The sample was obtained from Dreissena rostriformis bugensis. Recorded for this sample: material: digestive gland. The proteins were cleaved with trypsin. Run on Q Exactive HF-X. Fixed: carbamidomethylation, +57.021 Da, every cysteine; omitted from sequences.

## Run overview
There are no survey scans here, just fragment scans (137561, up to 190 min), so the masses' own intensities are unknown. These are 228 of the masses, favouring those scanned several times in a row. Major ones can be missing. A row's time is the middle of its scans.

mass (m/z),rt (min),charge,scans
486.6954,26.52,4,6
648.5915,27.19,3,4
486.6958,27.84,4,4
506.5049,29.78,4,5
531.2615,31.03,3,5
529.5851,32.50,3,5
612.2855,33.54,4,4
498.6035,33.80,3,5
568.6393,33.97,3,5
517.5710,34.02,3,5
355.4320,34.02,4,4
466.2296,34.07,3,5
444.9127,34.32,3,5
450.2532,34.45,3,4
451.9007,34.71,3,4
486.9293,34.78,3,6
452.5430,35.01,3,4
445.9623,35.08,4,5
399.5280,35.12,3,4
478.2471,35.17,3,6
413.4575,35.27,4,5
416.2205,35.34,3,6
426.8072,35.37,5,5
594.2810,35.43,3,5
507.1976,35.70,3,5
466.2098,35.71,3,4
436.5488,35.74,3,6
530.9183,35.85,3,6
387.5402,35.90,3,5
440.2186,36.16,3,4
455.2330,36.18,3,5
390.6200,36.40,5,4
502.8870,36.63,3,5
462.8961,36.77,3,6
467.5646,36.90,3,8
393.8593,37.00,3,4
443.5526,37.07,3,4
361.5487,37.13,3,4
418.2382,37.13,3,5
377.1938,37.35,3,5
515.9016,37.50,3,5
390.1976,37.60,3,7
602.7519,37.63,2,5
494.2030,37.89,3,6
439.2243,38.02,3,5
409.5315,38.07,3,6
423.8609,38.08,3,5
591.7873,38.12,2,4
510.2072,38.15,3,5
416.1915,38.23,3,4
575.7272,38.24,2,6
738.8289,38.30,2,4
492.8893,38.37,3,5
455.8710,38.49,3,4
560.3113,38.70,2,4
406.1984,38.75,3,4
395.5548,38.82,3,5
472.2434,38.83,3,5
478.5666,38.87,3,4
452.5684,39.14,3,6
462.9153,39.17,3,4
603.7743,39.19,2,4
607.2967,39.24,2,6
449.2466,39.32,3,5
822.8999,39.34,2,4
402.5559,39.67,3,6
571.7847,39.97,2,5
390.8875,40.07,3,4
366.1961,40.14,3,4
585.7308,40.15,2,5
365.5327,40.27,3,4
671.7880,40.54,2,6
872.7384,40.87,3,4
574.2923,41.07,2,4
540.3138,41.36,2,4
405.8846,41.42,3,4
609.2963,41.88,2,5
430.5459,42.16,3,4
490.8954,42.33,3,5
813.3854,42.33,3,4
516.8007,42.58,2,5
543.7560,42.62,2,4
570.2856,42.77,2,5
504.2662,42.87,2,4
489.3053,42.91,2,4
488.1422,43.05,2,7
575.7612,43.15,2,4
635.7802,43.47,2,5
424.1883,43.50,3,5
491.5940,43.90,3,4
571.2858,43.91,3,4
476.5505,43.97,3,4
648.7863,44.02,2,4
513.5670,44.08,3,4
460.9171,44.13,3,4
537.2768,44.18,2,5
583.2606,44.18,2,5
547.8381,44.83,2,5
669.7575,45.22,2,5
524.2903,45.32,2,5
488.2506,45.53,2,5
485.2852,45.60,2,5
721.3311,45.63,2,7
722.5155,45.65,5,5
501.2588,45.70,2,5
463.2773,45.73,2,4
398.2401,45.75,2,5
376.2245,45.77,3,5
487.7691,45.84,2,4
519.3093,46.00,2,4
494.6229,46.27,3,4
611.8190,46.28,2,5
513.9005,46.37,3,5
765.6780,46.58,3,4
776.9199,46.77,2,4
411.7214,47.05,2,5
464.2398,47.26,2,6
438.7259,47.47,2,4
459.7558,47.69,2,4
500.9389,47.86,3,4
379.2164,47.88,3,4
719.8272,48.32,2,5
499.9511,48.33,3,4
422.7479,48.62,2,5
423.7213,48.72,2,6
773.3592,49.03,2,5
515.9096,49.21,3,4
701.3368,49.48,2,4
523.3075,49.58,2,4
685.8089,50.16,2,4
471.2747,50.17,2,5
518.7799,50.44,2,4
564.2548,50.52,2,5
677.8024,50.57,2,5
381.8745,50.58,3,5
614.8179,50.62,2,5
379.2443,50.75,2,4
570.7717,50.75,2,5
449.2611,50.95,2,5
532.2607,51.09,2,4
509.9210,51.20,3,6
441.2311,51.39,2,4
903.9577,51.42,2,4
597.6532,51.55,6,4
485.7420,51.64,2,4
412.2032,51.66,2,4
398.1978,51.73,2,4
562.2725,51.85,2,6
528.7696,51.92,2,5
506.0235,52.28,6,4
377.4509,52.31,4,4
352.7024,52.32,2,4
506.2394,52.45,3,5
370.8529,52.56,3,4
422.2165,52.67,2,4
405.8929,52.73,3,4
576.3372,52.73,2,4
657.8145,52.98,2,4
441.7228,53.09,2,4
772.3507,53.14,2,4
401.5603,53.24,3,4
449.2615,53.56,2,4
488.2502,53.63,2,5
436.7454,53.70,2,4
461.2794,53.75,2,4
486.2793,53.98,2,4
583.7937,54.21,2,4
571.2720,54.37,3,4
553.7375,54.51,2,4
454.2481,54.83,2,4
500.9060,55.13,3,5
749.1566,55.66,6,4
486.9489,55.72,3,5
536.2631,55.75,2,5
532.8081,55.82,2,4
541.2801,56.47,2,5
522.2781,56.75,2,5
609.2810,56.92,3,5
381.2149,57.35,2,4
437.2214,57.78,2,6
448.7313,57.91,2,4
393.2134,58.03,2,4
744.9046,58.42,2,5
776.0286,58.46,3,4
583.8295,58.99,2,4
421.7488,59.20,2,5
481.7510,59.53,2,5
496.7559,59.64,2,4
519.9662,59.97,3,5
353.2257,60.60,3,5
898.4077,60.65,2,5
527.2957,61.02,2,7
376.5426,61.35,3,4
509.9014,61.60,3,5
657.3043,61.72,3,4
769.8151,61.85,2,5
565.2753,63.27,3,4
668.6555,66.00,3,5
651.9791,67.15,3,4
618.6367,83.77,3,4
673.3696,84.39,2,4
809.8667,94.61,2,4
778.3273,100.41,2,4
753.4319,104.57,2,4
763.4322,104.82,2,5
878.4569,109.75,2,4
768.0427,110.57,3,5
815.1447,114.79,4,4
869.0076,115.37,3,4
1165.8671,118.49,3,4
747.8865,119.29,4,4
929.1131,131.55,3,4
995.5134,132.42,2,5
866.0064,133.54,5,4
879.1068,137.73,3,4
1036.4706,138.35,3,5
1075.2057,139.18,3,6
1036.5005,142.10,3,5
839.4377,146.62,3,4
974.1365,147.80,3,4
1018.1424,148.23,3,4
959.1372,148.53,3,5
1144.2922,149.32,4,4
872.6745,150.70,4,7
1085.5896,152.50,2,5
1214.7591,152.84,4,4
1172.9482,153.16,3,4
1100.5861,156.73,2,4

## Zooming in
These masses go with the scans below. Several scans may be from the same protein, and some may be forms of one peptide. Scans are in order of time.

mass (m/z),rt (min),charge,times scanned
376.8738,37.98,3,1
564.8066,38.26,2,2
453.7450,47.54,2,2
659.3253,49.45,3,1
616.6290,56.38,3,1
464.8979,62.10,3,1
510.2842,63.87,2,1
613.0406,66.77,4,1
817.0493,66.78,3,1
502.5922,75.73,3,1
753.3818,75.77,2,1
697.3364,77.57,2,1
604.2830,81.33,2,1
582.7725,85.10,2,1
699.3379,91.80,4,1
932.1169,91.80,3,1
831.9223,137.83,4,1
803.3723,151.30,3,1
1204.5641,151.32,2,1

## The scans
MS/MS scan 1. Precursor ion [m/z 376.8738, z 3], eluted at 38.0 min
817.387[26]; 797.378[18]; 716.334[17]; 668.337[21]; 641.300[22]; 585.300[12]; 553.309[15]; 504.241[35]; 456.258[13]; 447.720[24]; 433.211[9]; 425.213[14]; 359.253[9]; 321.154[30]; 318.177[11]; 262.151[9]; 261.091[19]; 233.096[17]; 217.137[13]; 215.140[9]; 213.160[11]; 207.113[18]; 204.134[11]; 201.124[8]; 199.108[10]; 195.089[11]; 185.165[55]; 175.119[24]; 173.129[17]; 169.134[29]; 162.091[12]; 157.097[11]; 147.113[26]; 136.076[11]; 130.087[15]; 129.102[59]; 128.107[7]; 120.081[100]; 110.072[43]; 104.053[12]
Candidate peptides:
- VIVTMEHTAK [99%]
From: Uncharacterized protein (DPMN_089938, A0A9D4KX91, Dreissena polymorpha)
What each peak is:
- y1+, 147.113
- y4+, 456.258
- y5+, 585.300
- y6+, 716.334
- y7+, 817.387
- b2+, 213.160
- y1-H2O+, 129.102
- y1-NH3+, 130.087
- y2-NH3+, 201.124
- a2+, 185.165
- imm M, 104.053
- imm H, 110.072

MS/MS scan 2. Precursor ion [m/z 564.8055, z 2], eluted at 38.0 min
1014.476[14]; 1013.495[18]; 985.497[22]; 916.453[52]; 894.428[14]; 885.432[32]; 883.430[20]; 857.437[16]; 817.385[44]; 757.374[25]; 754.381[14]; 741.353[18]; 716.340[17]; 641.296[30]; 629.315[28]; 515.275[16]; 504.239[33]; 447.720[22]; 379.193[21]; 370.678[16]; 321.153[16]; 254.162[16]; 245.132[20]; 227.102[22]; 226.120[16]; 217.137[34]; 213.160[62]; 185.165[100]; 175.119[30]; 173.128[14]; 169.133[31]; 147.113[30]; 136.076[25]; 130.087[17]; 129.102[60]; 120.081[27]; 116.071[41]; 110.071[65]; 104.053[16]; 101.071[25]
The same neutral mass as scan 1, at another charge and at about the same time. Recurring here: that scan's b2+, y1+, y6+ and y7+.
Candidate peptides:
- VIVTMEHTAK [99%]
From: Uncharacterized protein (DPMN_089938, A0A9D4KX91, Dreissena polymorpha)
What each peak is:
- y1+, 147.113
- y6+, 716.340
- y7+, 817.385
- y8+, 916.453
- y9++, 515.275
- b2+, 213.160
- y1-H2O+, 129.102
- y1-NH3+, 130.087
- a2+, 185.165
- imm M, 104.053
- imm H, 110.071
Apparently also in the isolation window: LMELHGEGGGK (2+), giving b2+ 245.132, y6+ 504.239, y7+ 641.296, y8+ 754.381, y9+ 883.430

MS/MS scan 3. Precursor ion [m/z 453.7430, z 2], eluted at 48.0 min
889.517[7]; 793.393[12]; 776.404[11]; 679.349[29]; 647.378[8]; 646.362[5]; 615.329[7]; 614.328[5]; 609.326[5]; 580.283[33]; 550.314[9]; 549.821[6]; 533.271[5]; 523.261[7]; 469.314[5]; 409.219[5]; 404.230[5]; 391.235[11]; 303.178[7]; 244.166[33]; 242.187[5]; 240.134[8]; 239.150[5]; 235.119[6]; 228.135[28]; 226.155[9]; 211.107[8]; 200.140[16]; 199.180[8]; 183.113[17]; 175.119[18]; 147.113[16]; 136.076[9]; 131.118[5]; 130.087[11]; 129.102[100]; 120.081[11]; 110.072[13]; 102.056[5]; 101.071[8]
Candidate peptides:
- LNVGNAYR [99%]
From: C1q domain-containing protein (DPMN_101474, A0A9D4LJE6, Dreissena polymorpha)
What each peak is:
- y1+, 175.119
- y3+, 409.219
- y4+, 523.261
- y5+, 580.283
- y6+, 679.349
- y7+, 793.393
- b2+, 228.135
- b2-NH3+, 211.107
- a2+, 200.140
- imm Y, 136.076

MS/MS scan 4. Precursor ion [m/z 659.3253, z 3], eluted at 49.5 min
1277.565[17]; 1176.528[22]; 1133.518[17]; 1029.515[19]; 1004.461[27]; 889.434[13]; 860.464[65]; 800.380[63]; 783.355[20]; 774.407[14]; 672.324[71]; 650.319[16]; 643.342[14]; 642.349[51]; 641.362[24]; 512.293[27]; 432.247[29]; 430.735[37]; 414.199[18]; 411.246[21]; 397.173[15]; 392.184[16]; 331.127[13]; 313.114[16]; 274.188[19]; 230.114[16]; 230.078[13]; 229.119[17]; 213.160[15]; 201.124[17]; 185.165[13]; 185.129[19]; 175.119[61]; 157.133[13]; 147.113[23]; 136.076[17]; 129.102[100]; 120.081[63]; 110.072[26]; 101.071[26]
Candidate peptides:
- KLVETQTGDGFQCTHVR [99%]
From: Cytosolic fatty-acid binding proteins domain-containing protein (DPMN_011592, A0A9D4N4D6, Dreissena polymorpha)
What each peak is:
- y1+, 175.119
- y2+, 274.188
- y3+, 411.246
- y4+, 512.293
- y5+, 672.324
- y6+, 800.380
- y8+, 1004.461
- y10+, 1176.528
- y11+, 1277.565
- b10+, 1029.515
- b14++, 783.355
- y6-NH3++, 392.184
- int(LV-CO), 185.165
- int(VE-CO), 201.124
- int(LV), 213.160
- int(VE), 229.119
- int(GDG), 230.078
- int(TQ), 230.114
- int(TGDG), 331.127
- imm Q, 101.071
- imm H, 110.072
- imm F, 120.081

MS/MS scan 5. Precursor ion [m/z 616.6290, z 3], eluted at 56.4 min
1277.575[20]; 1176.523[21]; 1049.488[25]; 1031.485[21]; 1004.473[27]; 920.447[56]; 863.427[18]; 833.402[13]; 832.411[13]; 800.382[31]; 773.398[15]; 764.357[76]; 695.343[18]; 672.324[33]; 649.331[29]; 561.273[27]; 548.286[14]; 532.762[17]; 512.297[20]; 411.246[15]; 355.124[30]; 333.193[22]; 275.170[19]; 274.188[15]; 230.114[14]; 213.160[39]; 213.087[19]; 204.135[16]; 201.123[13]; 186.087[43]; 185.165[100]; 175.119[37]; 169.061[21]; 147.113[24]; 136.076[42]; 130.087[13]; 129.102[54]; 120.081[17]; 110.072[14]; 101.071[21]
Compared with scan 4, this peptide measures about 128.09 Da lighter. The peaks in common include that scan's y2+, y3+, y4+, y5+, y6+, y8+, y10+ and y11+.
Candidate peptides:
- LVETQTGDGFQCTHVR [99%]
From: Cytosolic fatty-acid binding proteins domain-containing protein (DPMN_011592, A0A9D4N4D6, Dreissena polymorpha)
What each peak is:
- y1+, 175.119
- y2+, 274.188
- y3+, 411.246
- y4+, 512.297
- y5+, 672.324
- y6+, 800.382
- y8+, 1004.473
- y10+, 1176.523
- y11+, 1277.575
- b2+, 213.160
- a2+, 185.165
- imm Q, 101.071
- imm H, 110.072
- imm F, 120.081

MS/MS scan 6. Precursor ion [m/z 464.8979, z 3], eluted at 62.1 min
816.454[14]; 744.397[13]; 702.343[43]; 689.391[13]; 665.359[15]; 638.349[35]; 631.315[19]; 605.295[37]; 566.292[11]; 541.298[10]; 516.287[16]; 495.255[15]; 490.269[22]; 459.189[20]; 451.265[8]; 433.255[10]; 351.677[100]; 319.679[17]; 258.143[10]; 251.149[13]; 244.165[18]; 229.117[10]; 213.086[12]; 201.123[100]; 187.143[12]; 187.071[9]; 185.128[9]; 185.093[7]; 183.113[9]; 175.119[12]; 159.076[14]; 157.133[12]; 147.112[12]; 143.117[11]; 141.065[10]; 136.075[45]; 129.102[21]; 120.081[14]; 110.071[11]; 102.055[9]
Candidate peptides:
- GEGLDTMTLDGRK [45%]
From: Cytosolic fatty-acid binding proteins domain-containing protein (DPMN_011592, A0A9D4N4D6, Dreissena polymorpha), if the peptide is right
What each peak is:
- y1+, 147.112
- y6+, 689.391
- b2+, 187.071
- y1-H2O+, 129.102
- y10-H2O++, 566.292
- a2+, 159.076
- imm E, 102.055

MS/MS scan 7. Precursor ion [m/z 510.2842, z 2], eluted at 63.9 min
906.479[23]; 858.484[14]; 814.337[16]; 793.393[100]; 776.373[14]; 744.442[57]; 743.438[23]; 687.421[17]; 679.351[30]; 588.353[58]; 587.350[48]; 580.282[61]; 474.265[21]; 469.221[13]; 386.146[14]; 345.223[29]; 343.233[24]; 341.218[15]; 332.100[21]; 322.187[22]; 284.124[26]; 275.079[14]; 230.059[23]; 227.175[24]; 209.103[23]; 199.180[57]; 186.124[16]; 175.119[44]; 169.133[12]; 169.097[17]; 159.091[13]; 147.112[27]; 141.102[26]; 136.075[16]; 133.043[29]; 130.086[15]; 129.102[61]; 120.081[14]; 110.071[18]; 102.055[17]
Compared with scan 3, this peptide measures about 113.08 Da heavier. The peaks in common include that scan's y1+, y5+, y6+ and y7+. Moved by the same mass: scan 3's b2+ to 341.218 (b3+ here).
Candidate peptides:
- ILNVGNAYR [99%]
From: C1q domain-containing protein (DPMN_101474, A0A9D4LJE6, Dreissena polymorpha)
What each peak is:
- y1+, 175.119
- y5+, 580.282
- y6+, 679.351
- y7+, 793.393
- y8+, 906.479
- b2+, 227.175
- b3+, 341.218
- y7-NH3+, 776.373
- a2+, 199.180
- imm Y, 136.075

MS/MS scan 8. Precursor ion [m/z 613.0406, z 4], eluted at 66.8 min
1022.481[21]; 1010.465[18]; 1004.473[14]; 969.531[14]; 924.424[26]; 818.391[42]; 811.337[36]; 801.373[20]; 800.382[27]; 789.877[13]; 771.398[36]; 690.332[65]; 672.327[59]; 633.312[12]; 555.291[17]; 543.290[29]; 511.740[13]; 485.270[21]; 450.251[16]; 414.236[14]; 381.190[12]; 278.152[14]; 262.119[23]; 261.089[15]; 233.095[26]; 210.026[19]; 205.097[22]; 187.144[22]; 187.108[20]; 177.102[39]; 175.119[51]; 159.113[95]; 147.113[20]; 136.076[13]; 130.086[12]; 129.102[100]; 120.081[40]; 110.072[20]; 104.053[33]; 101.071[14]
Relative to scan 4, this peptide measures about 473.18 Da heavier. The peaks in common include scan 4's y1+, y5+, y6+ and y8+.
Candidate peptides:
- SVDGDKLVETQTGDGFQCTHVR [90%]
From: Cytosolic fatty-acid binding proteins domain-containing protein (DPMN_011592, A0A9D4N4D6, Dreissena polymorpha)
What each peak is:
- y1+, 175.119
- y5+, 672.327
- y6+, 800.382
- y8+, 1004.473
- b2+, 187.108
- a2+, 159.113
- int(GDKL), 414.236
- imm Q, 101.071
- imm H, 110.072
- imm F, 120.081

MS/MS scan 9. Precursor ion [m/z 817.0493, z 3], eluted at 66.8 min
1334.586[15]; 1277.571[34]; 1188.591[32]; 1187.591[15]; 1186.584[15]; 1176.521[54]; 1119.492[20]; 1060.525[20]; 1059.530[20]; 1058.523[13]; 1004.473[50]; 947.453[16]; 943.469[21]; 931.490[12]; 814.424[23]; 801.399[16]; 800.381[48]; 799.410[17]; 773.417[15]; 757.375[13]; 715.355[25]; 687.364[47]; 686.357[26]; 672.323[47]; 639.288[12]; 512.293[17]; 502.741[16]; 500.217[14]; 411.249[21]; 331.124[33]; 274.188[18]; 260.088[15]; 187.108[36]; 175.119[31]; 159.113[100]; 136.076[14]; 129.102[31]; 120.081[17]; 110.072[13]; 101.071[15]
Same neutral mass as scan 8, at another charge and at about the same time. Shared peaks include scan 8's b2+, y1+, y5+, y6+ and y8+.
Candidate peptides:
- SVDGDKLVETQTGDGFQCTHVR [99%]
From: Cytosolic fatty-acid binding proteins domain-containing protein (DPMN_011592, A0A9D4N4D6, Dreissena polymorpha)
What each peak is:
- y1+, 175.119
- y2+, 274.188
- y3+, 411.249
- y4+, 512.293
- y5+, 672.323
- y6+, 800.381
- y7+, 947.453
- y8+, 1004.473
- y8++, 502.741
- y9+, 1119.492
- y10+, 1176.521
- y11+, 1277.571
- y11++, 639.288
- b2+, 187.108
- b7+, 715.355
- b8+, 814.424
- b9+, 943.469
- a2+, 159.113
- a7+, 687.364
- int(TGDG), 331.124
- imm Q, 101.071
- imm H, 110.072
- imm F, 120.081

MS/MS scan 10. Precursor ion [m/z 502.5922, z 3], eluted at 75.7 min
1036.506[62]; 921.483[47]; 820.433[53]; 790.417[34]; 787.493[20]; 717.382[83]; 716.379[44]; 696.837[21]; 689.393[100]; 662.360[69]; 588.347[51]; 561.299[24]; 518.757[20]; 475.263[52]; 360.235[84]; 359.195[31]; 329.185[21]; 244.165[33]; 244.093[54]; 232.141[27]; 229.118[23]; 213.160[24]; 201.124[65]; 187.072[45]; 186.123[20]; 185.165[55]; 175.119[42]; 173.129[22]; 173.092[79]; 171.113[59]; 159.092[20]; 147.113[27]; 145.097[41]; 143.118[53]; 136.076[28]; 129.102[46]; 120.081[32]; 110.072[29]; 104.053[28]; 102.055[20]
Candidate peptides:
- LGEGLDTMTLDGRK [99%]
From: Cytosolic fatty-acid binding proteins domain-containing protein (DPMN_011592, A0A9D4N4D6, Dreissena polymorpha)
What each peak is:
- y1+, 147.113
- y3+, 360.235
- y4+, 475.263
- y5+, 588.347
- y6+, 689.393
- y7+, 820.433
- y8+, 921.483
- y9+, 1036.506
- y9++, 518.757
- y13++, 696.837
- b2+, 171.113
- y1-H2O+, 129.102
- a2+, 143.118
- int(GEG), 244.093
- imm E, 102.055
- imm M, 104.053

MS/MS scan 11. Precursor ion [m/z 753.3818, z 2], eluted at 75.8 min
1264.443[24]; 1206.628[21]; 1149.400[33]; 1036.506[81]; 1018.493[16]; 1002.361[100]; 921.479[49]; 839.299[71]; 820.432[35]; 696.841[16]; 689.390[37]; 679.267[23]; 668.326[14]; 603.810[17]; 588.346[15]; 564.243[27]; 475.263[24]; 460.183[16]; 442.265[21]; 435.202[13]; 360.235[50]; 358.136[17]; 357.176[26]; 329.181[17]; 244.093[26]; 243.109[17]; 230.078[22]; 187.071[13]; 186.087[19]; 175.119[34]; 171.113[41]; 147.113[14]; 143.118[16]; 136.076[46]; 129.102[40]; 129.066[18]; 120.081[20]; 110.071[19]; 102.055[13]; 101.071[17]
The same neutral mass as scan 10, in a different charge state and at about the same time. Shared peaks include scan 10's y3+, y4+, y5+, y6+, y7+, y8+, y9+ and y13++.
Candidate peptides:
- LGEGLDTMTLDGRK [99%]
From: Cytosolic fatty-acid binding proteins domain-containing protein (DPMN_011592, A0A9D4N4D6, Dreissena polymorpha)
What each peak is:
- y1+, 147.113
- y3+, 360.235
- y4+, 475.263
- y5+, 588.346
- y6+, 689.390
- y7+, 820.432
- y8+, 921.479
- y9+, 1036.506
- y11++, 603.810
- y12++, 668.326
- y13++, 696.841
- b2+, 171.113
- b4+, 357.176
- y1-H2O+, 129.102
- y9-H2O+, 1018.493
- a2+, 143.118
- a4+, 329.181
- int(GE), 187.071
- int(GEG), 244.093
- imm E, 102.055
Apparently also in the isolation window: GANDFYCDEMER (2+), giving b2+ 129.066, y1+ 175.119, b3+ 243.109, b4+ 358.136, y3+ 435.202, y4+ 564.243, y5+ 679.267, y6+ 839.299, y7+ 1002.361

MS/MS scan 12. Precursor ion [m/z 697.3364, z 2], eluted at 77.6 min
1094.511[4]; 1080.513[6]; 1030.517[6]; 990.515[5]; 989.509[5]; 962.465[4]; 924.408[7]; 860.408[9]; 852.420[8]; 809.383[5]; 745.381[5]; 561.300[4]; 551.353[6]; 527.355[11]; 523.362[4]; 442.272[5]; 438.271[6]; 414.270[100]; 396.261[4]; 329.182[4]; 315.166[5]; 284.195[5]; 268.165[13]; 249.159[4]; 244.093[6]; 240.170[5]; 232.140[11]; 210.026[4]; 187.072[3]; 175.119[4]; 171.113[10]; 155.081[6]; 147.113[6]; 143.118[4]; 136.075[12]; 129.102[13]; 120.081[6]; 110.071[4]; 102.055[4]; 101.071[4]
Compared with scan 11, this peptide measures about 112.09 Da lighter. The peaks in common include scan 11's b2+. Moved by the same mass: scan 11's y8+ to 809.383 (y7+ here), y9+ to 924.408 (y8+ here).
Candidate peptides:
- LGEGLDTM[Oxidation]TLDGR [90%]
From: Cytosolic fatty-acid binding proteins domain-containing protein (DPMN_011592, A0A9D4N4D6, Dreissena polymorpha)
What each peak is:
- y1+, 175.119
- y2+, 232.140
- y5+, 561.300
- y7+, 809.383
- y8+, 924.408
- y10+, 1094.511
- b2+, 171.113
- y7-CH4SO+, 745.381
- y8-CH4SO+, 860.408
- y10-CH4SO+, 1030.517
- a2+, 143.118
- imm E, 102.055

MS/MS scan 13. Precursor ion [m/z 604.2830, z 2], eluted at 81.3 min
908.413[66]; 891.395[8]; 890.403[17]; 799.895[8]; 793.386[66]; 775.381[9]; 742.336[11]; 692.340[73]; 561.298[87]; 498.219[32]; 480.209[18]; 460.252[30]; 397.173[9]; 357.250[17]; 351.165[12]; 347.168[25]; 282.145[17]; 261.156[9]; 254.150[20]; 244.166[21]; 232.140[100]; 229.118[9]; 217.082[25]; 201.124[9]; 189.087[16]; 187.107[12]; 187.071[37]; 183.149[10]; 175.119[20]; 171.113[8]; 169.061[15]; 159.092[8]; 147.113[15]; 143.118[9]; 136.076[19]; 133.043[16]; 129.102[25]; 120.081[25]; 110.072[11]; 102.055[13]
Against scan 12, this peptide measures about 186.11 Da lighter. Shared peaks include scan 12's y1+, y2+ and y5+. Moved by the same mass: scan 12's y10+ to 908.413 (y8+ here).
Candidate peptides:
- EGLDTMTLDGR [99%]
From: Cytosolic fatty-acid binding proteins domain-containing protein (DPMN_011592, A0A9D4N4D6, Dreissena polymorpha)
What each peak is:
- y1+, 175.119
- y2+, 232.140
- y3+, 347.168
- y4+, 460.252
- y5+, 561.298
- y6+, 692.340
- y7+, 793.386
- y8+, 908.413
- b2+, 187.071
- y7-H2O+, 775.381
- y8-H2O+, 890.403
- y8-NH3+, 891.395
- b2-H2O+, 169.061
- b3-H2O+, 282.145
- b4-H2O+, 397.173
- b5-H2O+, 498.219
- a1+, 102.055
- int(GL-CO), 143.118
- int(GL), 171.113
- int(DT-CO), 189.087
- int(LD-CO), 201.124
- int(DT), 217.082
- int(LD), 229.118

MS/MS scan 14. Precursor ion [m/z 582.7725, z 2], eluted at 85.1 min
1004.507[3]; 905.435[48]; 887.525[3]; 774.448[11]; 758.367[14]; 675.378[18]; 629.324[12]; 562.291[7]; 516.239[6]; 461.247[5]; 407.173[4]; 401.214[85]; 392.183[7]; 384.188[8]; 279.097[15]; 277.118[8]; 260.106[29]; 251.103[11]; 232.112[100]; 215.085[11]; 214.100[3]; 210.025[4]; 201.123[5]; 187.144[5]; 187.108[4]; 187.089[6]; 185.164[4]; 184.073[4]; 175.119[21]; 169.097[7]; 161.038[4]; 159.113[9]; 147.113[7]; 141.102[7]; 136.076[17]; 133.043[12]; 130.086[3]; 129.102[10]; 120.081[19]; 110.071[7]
Candidate peptides: no confident match

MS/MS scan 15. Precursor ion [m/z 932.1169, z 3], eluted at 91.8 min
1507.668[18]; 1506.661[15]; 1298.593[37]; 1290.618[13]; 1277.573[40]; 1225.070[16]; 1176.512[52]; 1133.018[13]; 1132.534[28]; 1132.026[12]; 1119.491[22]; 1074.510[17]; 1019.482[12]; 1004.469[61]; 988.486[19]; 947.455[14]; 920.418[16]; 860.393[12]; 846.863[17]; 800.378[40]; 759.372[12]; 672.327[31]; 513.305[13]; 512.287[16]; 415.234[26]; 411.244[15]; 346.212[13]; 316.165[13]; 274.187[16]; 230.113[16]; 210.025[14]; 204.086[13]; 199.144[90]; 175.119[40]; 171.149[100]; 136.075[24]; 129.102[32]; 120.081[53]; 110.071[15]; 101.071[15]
Compared with scan 8, this peptide measures about 345.20 Da heavier. Recurring here: that scan's y1+, y5+, y6+ and y8+.
Candidate peptides:
- VVFSVDGDKLVETQTGDGFQCTHVR [99%]
From: Cytosolic fatty-acid binding proteins domain-containing protein (DPMN_011592, A0A9D4N4D6, Dreissena polymorpha)
What each peak is:
- y1+, 175.119
- y2+, 274.187
- y3+, 411.244
- y4+, 512.287
- y5+, 672.327
- y6+, 800.378
- y7+, 947.455
- y8+, 1004.469
- y9+, 1119.491
- y10+, 1176.512
- y11+, 1277.573
- y13+, 1506.661
- y17++, 988.486
- y19++, 1074.510
- y20++, 1132.026
- y22++, 1225.070
- y23++, 1298.593
- b2+, 199.144
- b3+, 346.212
- b4-H2O+, 415.234
- b21-H2O++, 1133.018
- a2+, 171.149
- int(TQ), 230.113
- imm Q, 101.071
- imm H, 110.071
- imm F, 120.081
- y20++ isotope, 1132.534
- y13+ isotope, 1507.668

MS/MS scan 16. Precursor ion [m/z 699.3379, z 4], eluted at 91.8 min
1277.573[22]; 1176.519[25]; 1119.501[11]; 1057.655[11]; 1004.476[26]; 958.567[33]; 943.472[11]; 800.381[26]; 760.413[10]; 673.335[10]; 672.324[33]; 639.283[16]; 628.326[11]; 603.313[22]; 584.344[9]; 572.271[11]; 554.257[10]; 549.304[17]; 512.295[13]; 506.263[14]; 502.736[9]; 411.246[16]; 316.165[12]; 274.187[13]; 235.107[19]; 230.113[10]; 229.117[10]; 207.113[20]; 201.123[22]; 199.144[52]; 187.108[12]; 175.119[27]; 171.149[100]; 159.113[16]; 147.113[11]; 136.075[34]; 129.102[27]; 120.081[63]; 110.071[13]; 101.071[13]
The same neutral mass as scan 15, in a different charge state and at about the same time. Shared peaks include that scan's y3+, y4+, y5+, y6+, y8+, y9+, y10+ and y11+.
Candidate peptides:
- VVFSVDGDKLVETQTGDGFQCTHVR [90%]
From: Cytosolic fatty-acid binding proteins domain-containing protein (DPMN_011592, A0A9D4N4D6, Dreissena polymorpha)
What each peak is:
- y1+, 175.119
- y2+, 274.187
- y3+, 411.246
- y4+, 512.295
- y5+, 672.324
- y6+, 800.381
- y8+, 1004.476
- y8++, 502.736
- y9+, 1119.501
- y10+, 1176.519
- y11+, 1277.573
- y11++, 639.283
- b2+, 199.144
- a2+, 171.149
- int(SV-CO), 159.113
- int(SV), 187.108
- int(VE-CO), 201.123
- int(FS-CO), 207.113
- int(VE), 229.117
- int(TQ), 230.113
- int(FS), 235.107
- imm Q, 101.071
- imm H, 110.071
- imm F, 120.081

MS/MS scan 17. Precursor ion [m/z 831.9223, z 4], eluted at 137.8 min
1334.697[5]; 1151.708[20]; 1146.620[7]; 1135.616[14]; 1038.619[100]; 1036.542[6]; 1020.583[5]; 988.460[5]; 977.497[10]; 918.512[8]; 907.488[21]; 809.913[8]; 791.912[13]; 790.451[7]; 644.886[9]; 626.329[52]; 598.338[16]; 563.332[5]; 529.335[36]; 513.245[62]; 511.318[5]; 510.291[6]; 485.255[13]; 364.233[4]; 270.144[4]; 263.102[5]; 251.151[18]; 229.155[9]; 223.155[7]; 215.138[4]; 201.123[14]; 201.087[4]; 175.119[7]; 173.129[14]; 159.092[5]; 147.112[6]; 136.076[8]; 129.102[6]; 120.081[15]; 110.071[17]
Candidate peptides:
- VTIAEVEEIVEDGQIDPNDVHIPHVYVHR picked at isotope +2 [55%]
From: Uncharacterized protein (DPMN_089938, A0A9D4KX91, Dreissena polymorpha), if the peptide is right
What each peak is:
- y1+, 175.119
- y7+, 907.488
- y13++, 791.912
- b2+, 201.123
- a2+, 173.129
- imm H, 110.071
- imm Y, 136.076

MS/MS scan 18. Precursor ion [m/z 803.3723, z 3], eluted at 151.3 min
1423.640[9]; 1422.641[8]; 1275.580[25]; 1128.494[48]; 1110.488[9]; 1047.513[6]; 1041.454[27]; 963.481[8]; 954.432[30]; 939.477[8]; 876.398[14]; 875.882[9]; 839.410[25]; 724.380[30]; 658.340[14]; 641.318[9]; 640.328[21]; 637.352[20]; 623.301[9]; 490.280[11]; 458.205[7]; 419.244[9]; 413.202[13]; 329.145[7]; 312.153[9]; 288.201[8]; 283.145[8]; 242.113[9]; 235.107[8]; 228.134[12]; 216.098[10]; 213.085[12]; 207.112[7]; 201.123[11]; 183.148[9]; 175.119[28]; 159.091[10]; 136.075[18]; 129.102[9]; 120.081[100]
Candidate peptides:
- ETVTNLPGSSFFSSDDSFAMIR [99%]
From: Uncharacterized protein (DPMN_089938, A0A9D4KX91, Dreissena polymorpha)
What each peak is:
- y1+, 175.119
- y2+, 288.201
- y3+, 419.244
- y4+, 490.280
- y5+, 637.352
- y6+, 724.380
- y7+, 839.410
- y8+, 954.432
- y9+, 1041.454
- y10+, 1128.494
- y11+, 1275.580
- y12+, 1422.641
- y16++, 875.882
- b6+, 658.340
- y10-H2O+, 1110.488
- b2-H2O+, 213.085
- b3-H2O+, 312.153
- b4-H2O+, 413.202
- b6-H2O+, 640.328
- b6-NH3+, 641.318
- int(TV), 201.123
- int(SF-CO), 207.112
- int(TN), 216.098
- int(NL), 228.134
- int(SF), 235.107
- int(PGS), 242.113
- int(PGSS), 329.145
- imm F, 120.081
- y12+ isotope, 1423.640

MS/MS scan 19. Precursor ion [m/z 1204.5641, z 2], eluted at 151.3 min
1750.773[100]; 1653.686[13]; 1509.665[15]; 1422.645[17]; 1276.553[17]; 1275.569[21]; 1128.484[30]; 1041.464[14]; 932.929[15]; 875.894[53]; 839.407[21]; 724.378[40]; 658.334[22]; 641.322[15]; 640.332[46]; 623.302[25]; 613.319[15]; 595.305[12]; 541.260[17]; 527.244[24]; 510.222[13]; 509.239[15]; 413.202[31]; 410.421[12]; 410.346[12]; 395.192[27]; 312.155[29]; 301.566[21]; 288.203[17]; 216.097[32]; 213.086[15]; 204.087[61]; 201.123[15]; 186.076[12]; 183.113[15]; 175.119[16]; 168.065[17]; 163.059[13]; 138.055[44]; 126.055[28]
The same neutral mass as scan 18, in a different charge state and at about the same time. Recurring here: scan 18's y2+, y6+, y7+, y9+, y10+, y11+, y12+ and y16++.
Candidate peptides:
- ETVTNLPGSSFFSSDDSFAMIR [90%]
From: Uncharacterized protein (DPMN_089938, A0A9D4KX91, Dreissena polymorpha)
What each peak is:
- y1+, 175.119
- y2+, 288.203
- y6+, 724.378
- y7+, 839.407
- y9+, 1041.464
- y10+, 1128.484
- y11+, 1275.569
- y12+, 1422.645
- y13+, 1509.665
- y16+, 1750.773
- y16++, 875.894
- b6+, 658.334
- b2-H2O+, 213.086
- b3-H2O+, 312.155
- b4-H2O+, 413.202
- b5-H2O+, 527.244
- b6-H2O+, 640.332
- b6-NH3+, 641.322
- int(TV-H2O), 183.113
- int(TV), 201.123
- int(TN), 216.097

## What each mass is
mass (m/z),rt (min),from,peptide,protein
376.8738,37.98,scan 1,VIVTMEHTAK,Uncharacterized protein (A0A9D4KX91)
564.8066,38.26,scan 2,VIVTMEHTAK,Uncharacterized protein (A0A9D4KX91)
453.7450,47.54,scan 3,LNVGNAYR,C1q domain-containing protein (A0A9D4LJE6)
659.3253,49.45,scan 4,KLVETQTGDGFQCTHVR,Cytosolic fatty-acid binding proteins domain-containing protein (A0A9D4N4D6)
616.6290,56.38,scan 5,LVETQTGDGFQCTHVR,Cytosolic fatty-acid binding proteins domain-containing protein (A0A9D4N4D6)
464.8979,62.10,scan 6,GEGLDTMTLDGRK (only a guess),"Cytosolic fatty-acid binding proteins domain-containing protein (A0A9D4N4D6), if the peptide is right"
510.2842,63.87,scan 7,ILNVGNAYR,C1q domain-containing protein (A0A9D4LJE6)
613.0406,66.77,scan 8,SVDGDKLVETQTGDGFQCTHVR,Cytosolic fatty-acid binding proteins domain-containing protein (A0A9D4N4D6)
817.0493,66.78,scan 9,SVDGDKLVETQTGDGFQCTHVR,Cytosolic fatty-acid binding proteins domain-containing protein (A0A9D4N4D6)
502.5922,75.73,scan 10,LGEGLDTMTLDGRK,Cytosolic fatty-acid binding proteins domain-containing protein (A0A9D4N4D6)
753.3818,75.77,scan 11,LGEGLDTMTLDGRK,Cytosolic fatty-acid binding proteins domain-containing protein (A0A9D4N4D6)
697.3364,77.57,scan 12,LGEGLDTM[Oxidation]TLDGR,Cytosolic fatty-acid binding proteins domain-containing protein (A0A9D4N4D6)
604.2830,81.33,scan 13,EGLDTMTLDGR,Cytosolic fatty-acid binding proteins domain-containing protein (A0A9D4N4D6)
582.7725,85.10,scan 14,unlabelled,-
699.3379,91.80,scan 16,VVFSVDGDKLVETQTGDGFQCTHVR,Cytosolic fatty-acid binding proteins domain-containing protein (A0A9D4N4D6)
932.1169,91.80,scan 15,VVFSVDGDKLVETQTGDGFQCTHVR,Cytosolic fatty-acid binding proteins domain-containing protein (A0A9D4N4D6)
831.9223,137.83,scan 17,VTIAEVEEIVEDGQIDPNDVHIPHVYVHR picked at isotope +2 (uncertain),"Uncharacterized protein (A0A9D4KX91), if the peptide is right"
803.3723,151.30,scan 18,ETVTNLPGSSFFSSDDSFAMIR,Uncharacterized protein (A0A9D4KX91)
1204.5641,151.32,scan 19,ETVTNLPGSSFFSSDDSFAMIR,Uncharacterized protein (A0A9D4KX91)

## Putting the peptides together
- Scans 1, 2, 18 and 19: 2 peptides of Uncharacterized protein (DPMN_089938, A0A9D4KX91, Dreissena polymorpha). These scans cover residues 134-155 and 201-210 of its 285 residues. Scan 17 may belong here too.
- Scans 3 and 7: 2 peptides of C1q domain-containing protein (DPMN_101474, A0A9D4LJE6, Dreissena polymorpha). These scans cover residues 156-164 of its 327 residues.
- Scans 4, 5, 8, 9, 10, 11, 12, 13, 15 and 16: 7 peptides of Cytosolic fatty-acid binding proteins domain-containing protein (DPMN_011592, A0A9D4N4D6, Dreissena polymorpha). These scans cover residues 71-84 and 87-111 of its 136 residues. Scan 6 may belong here too.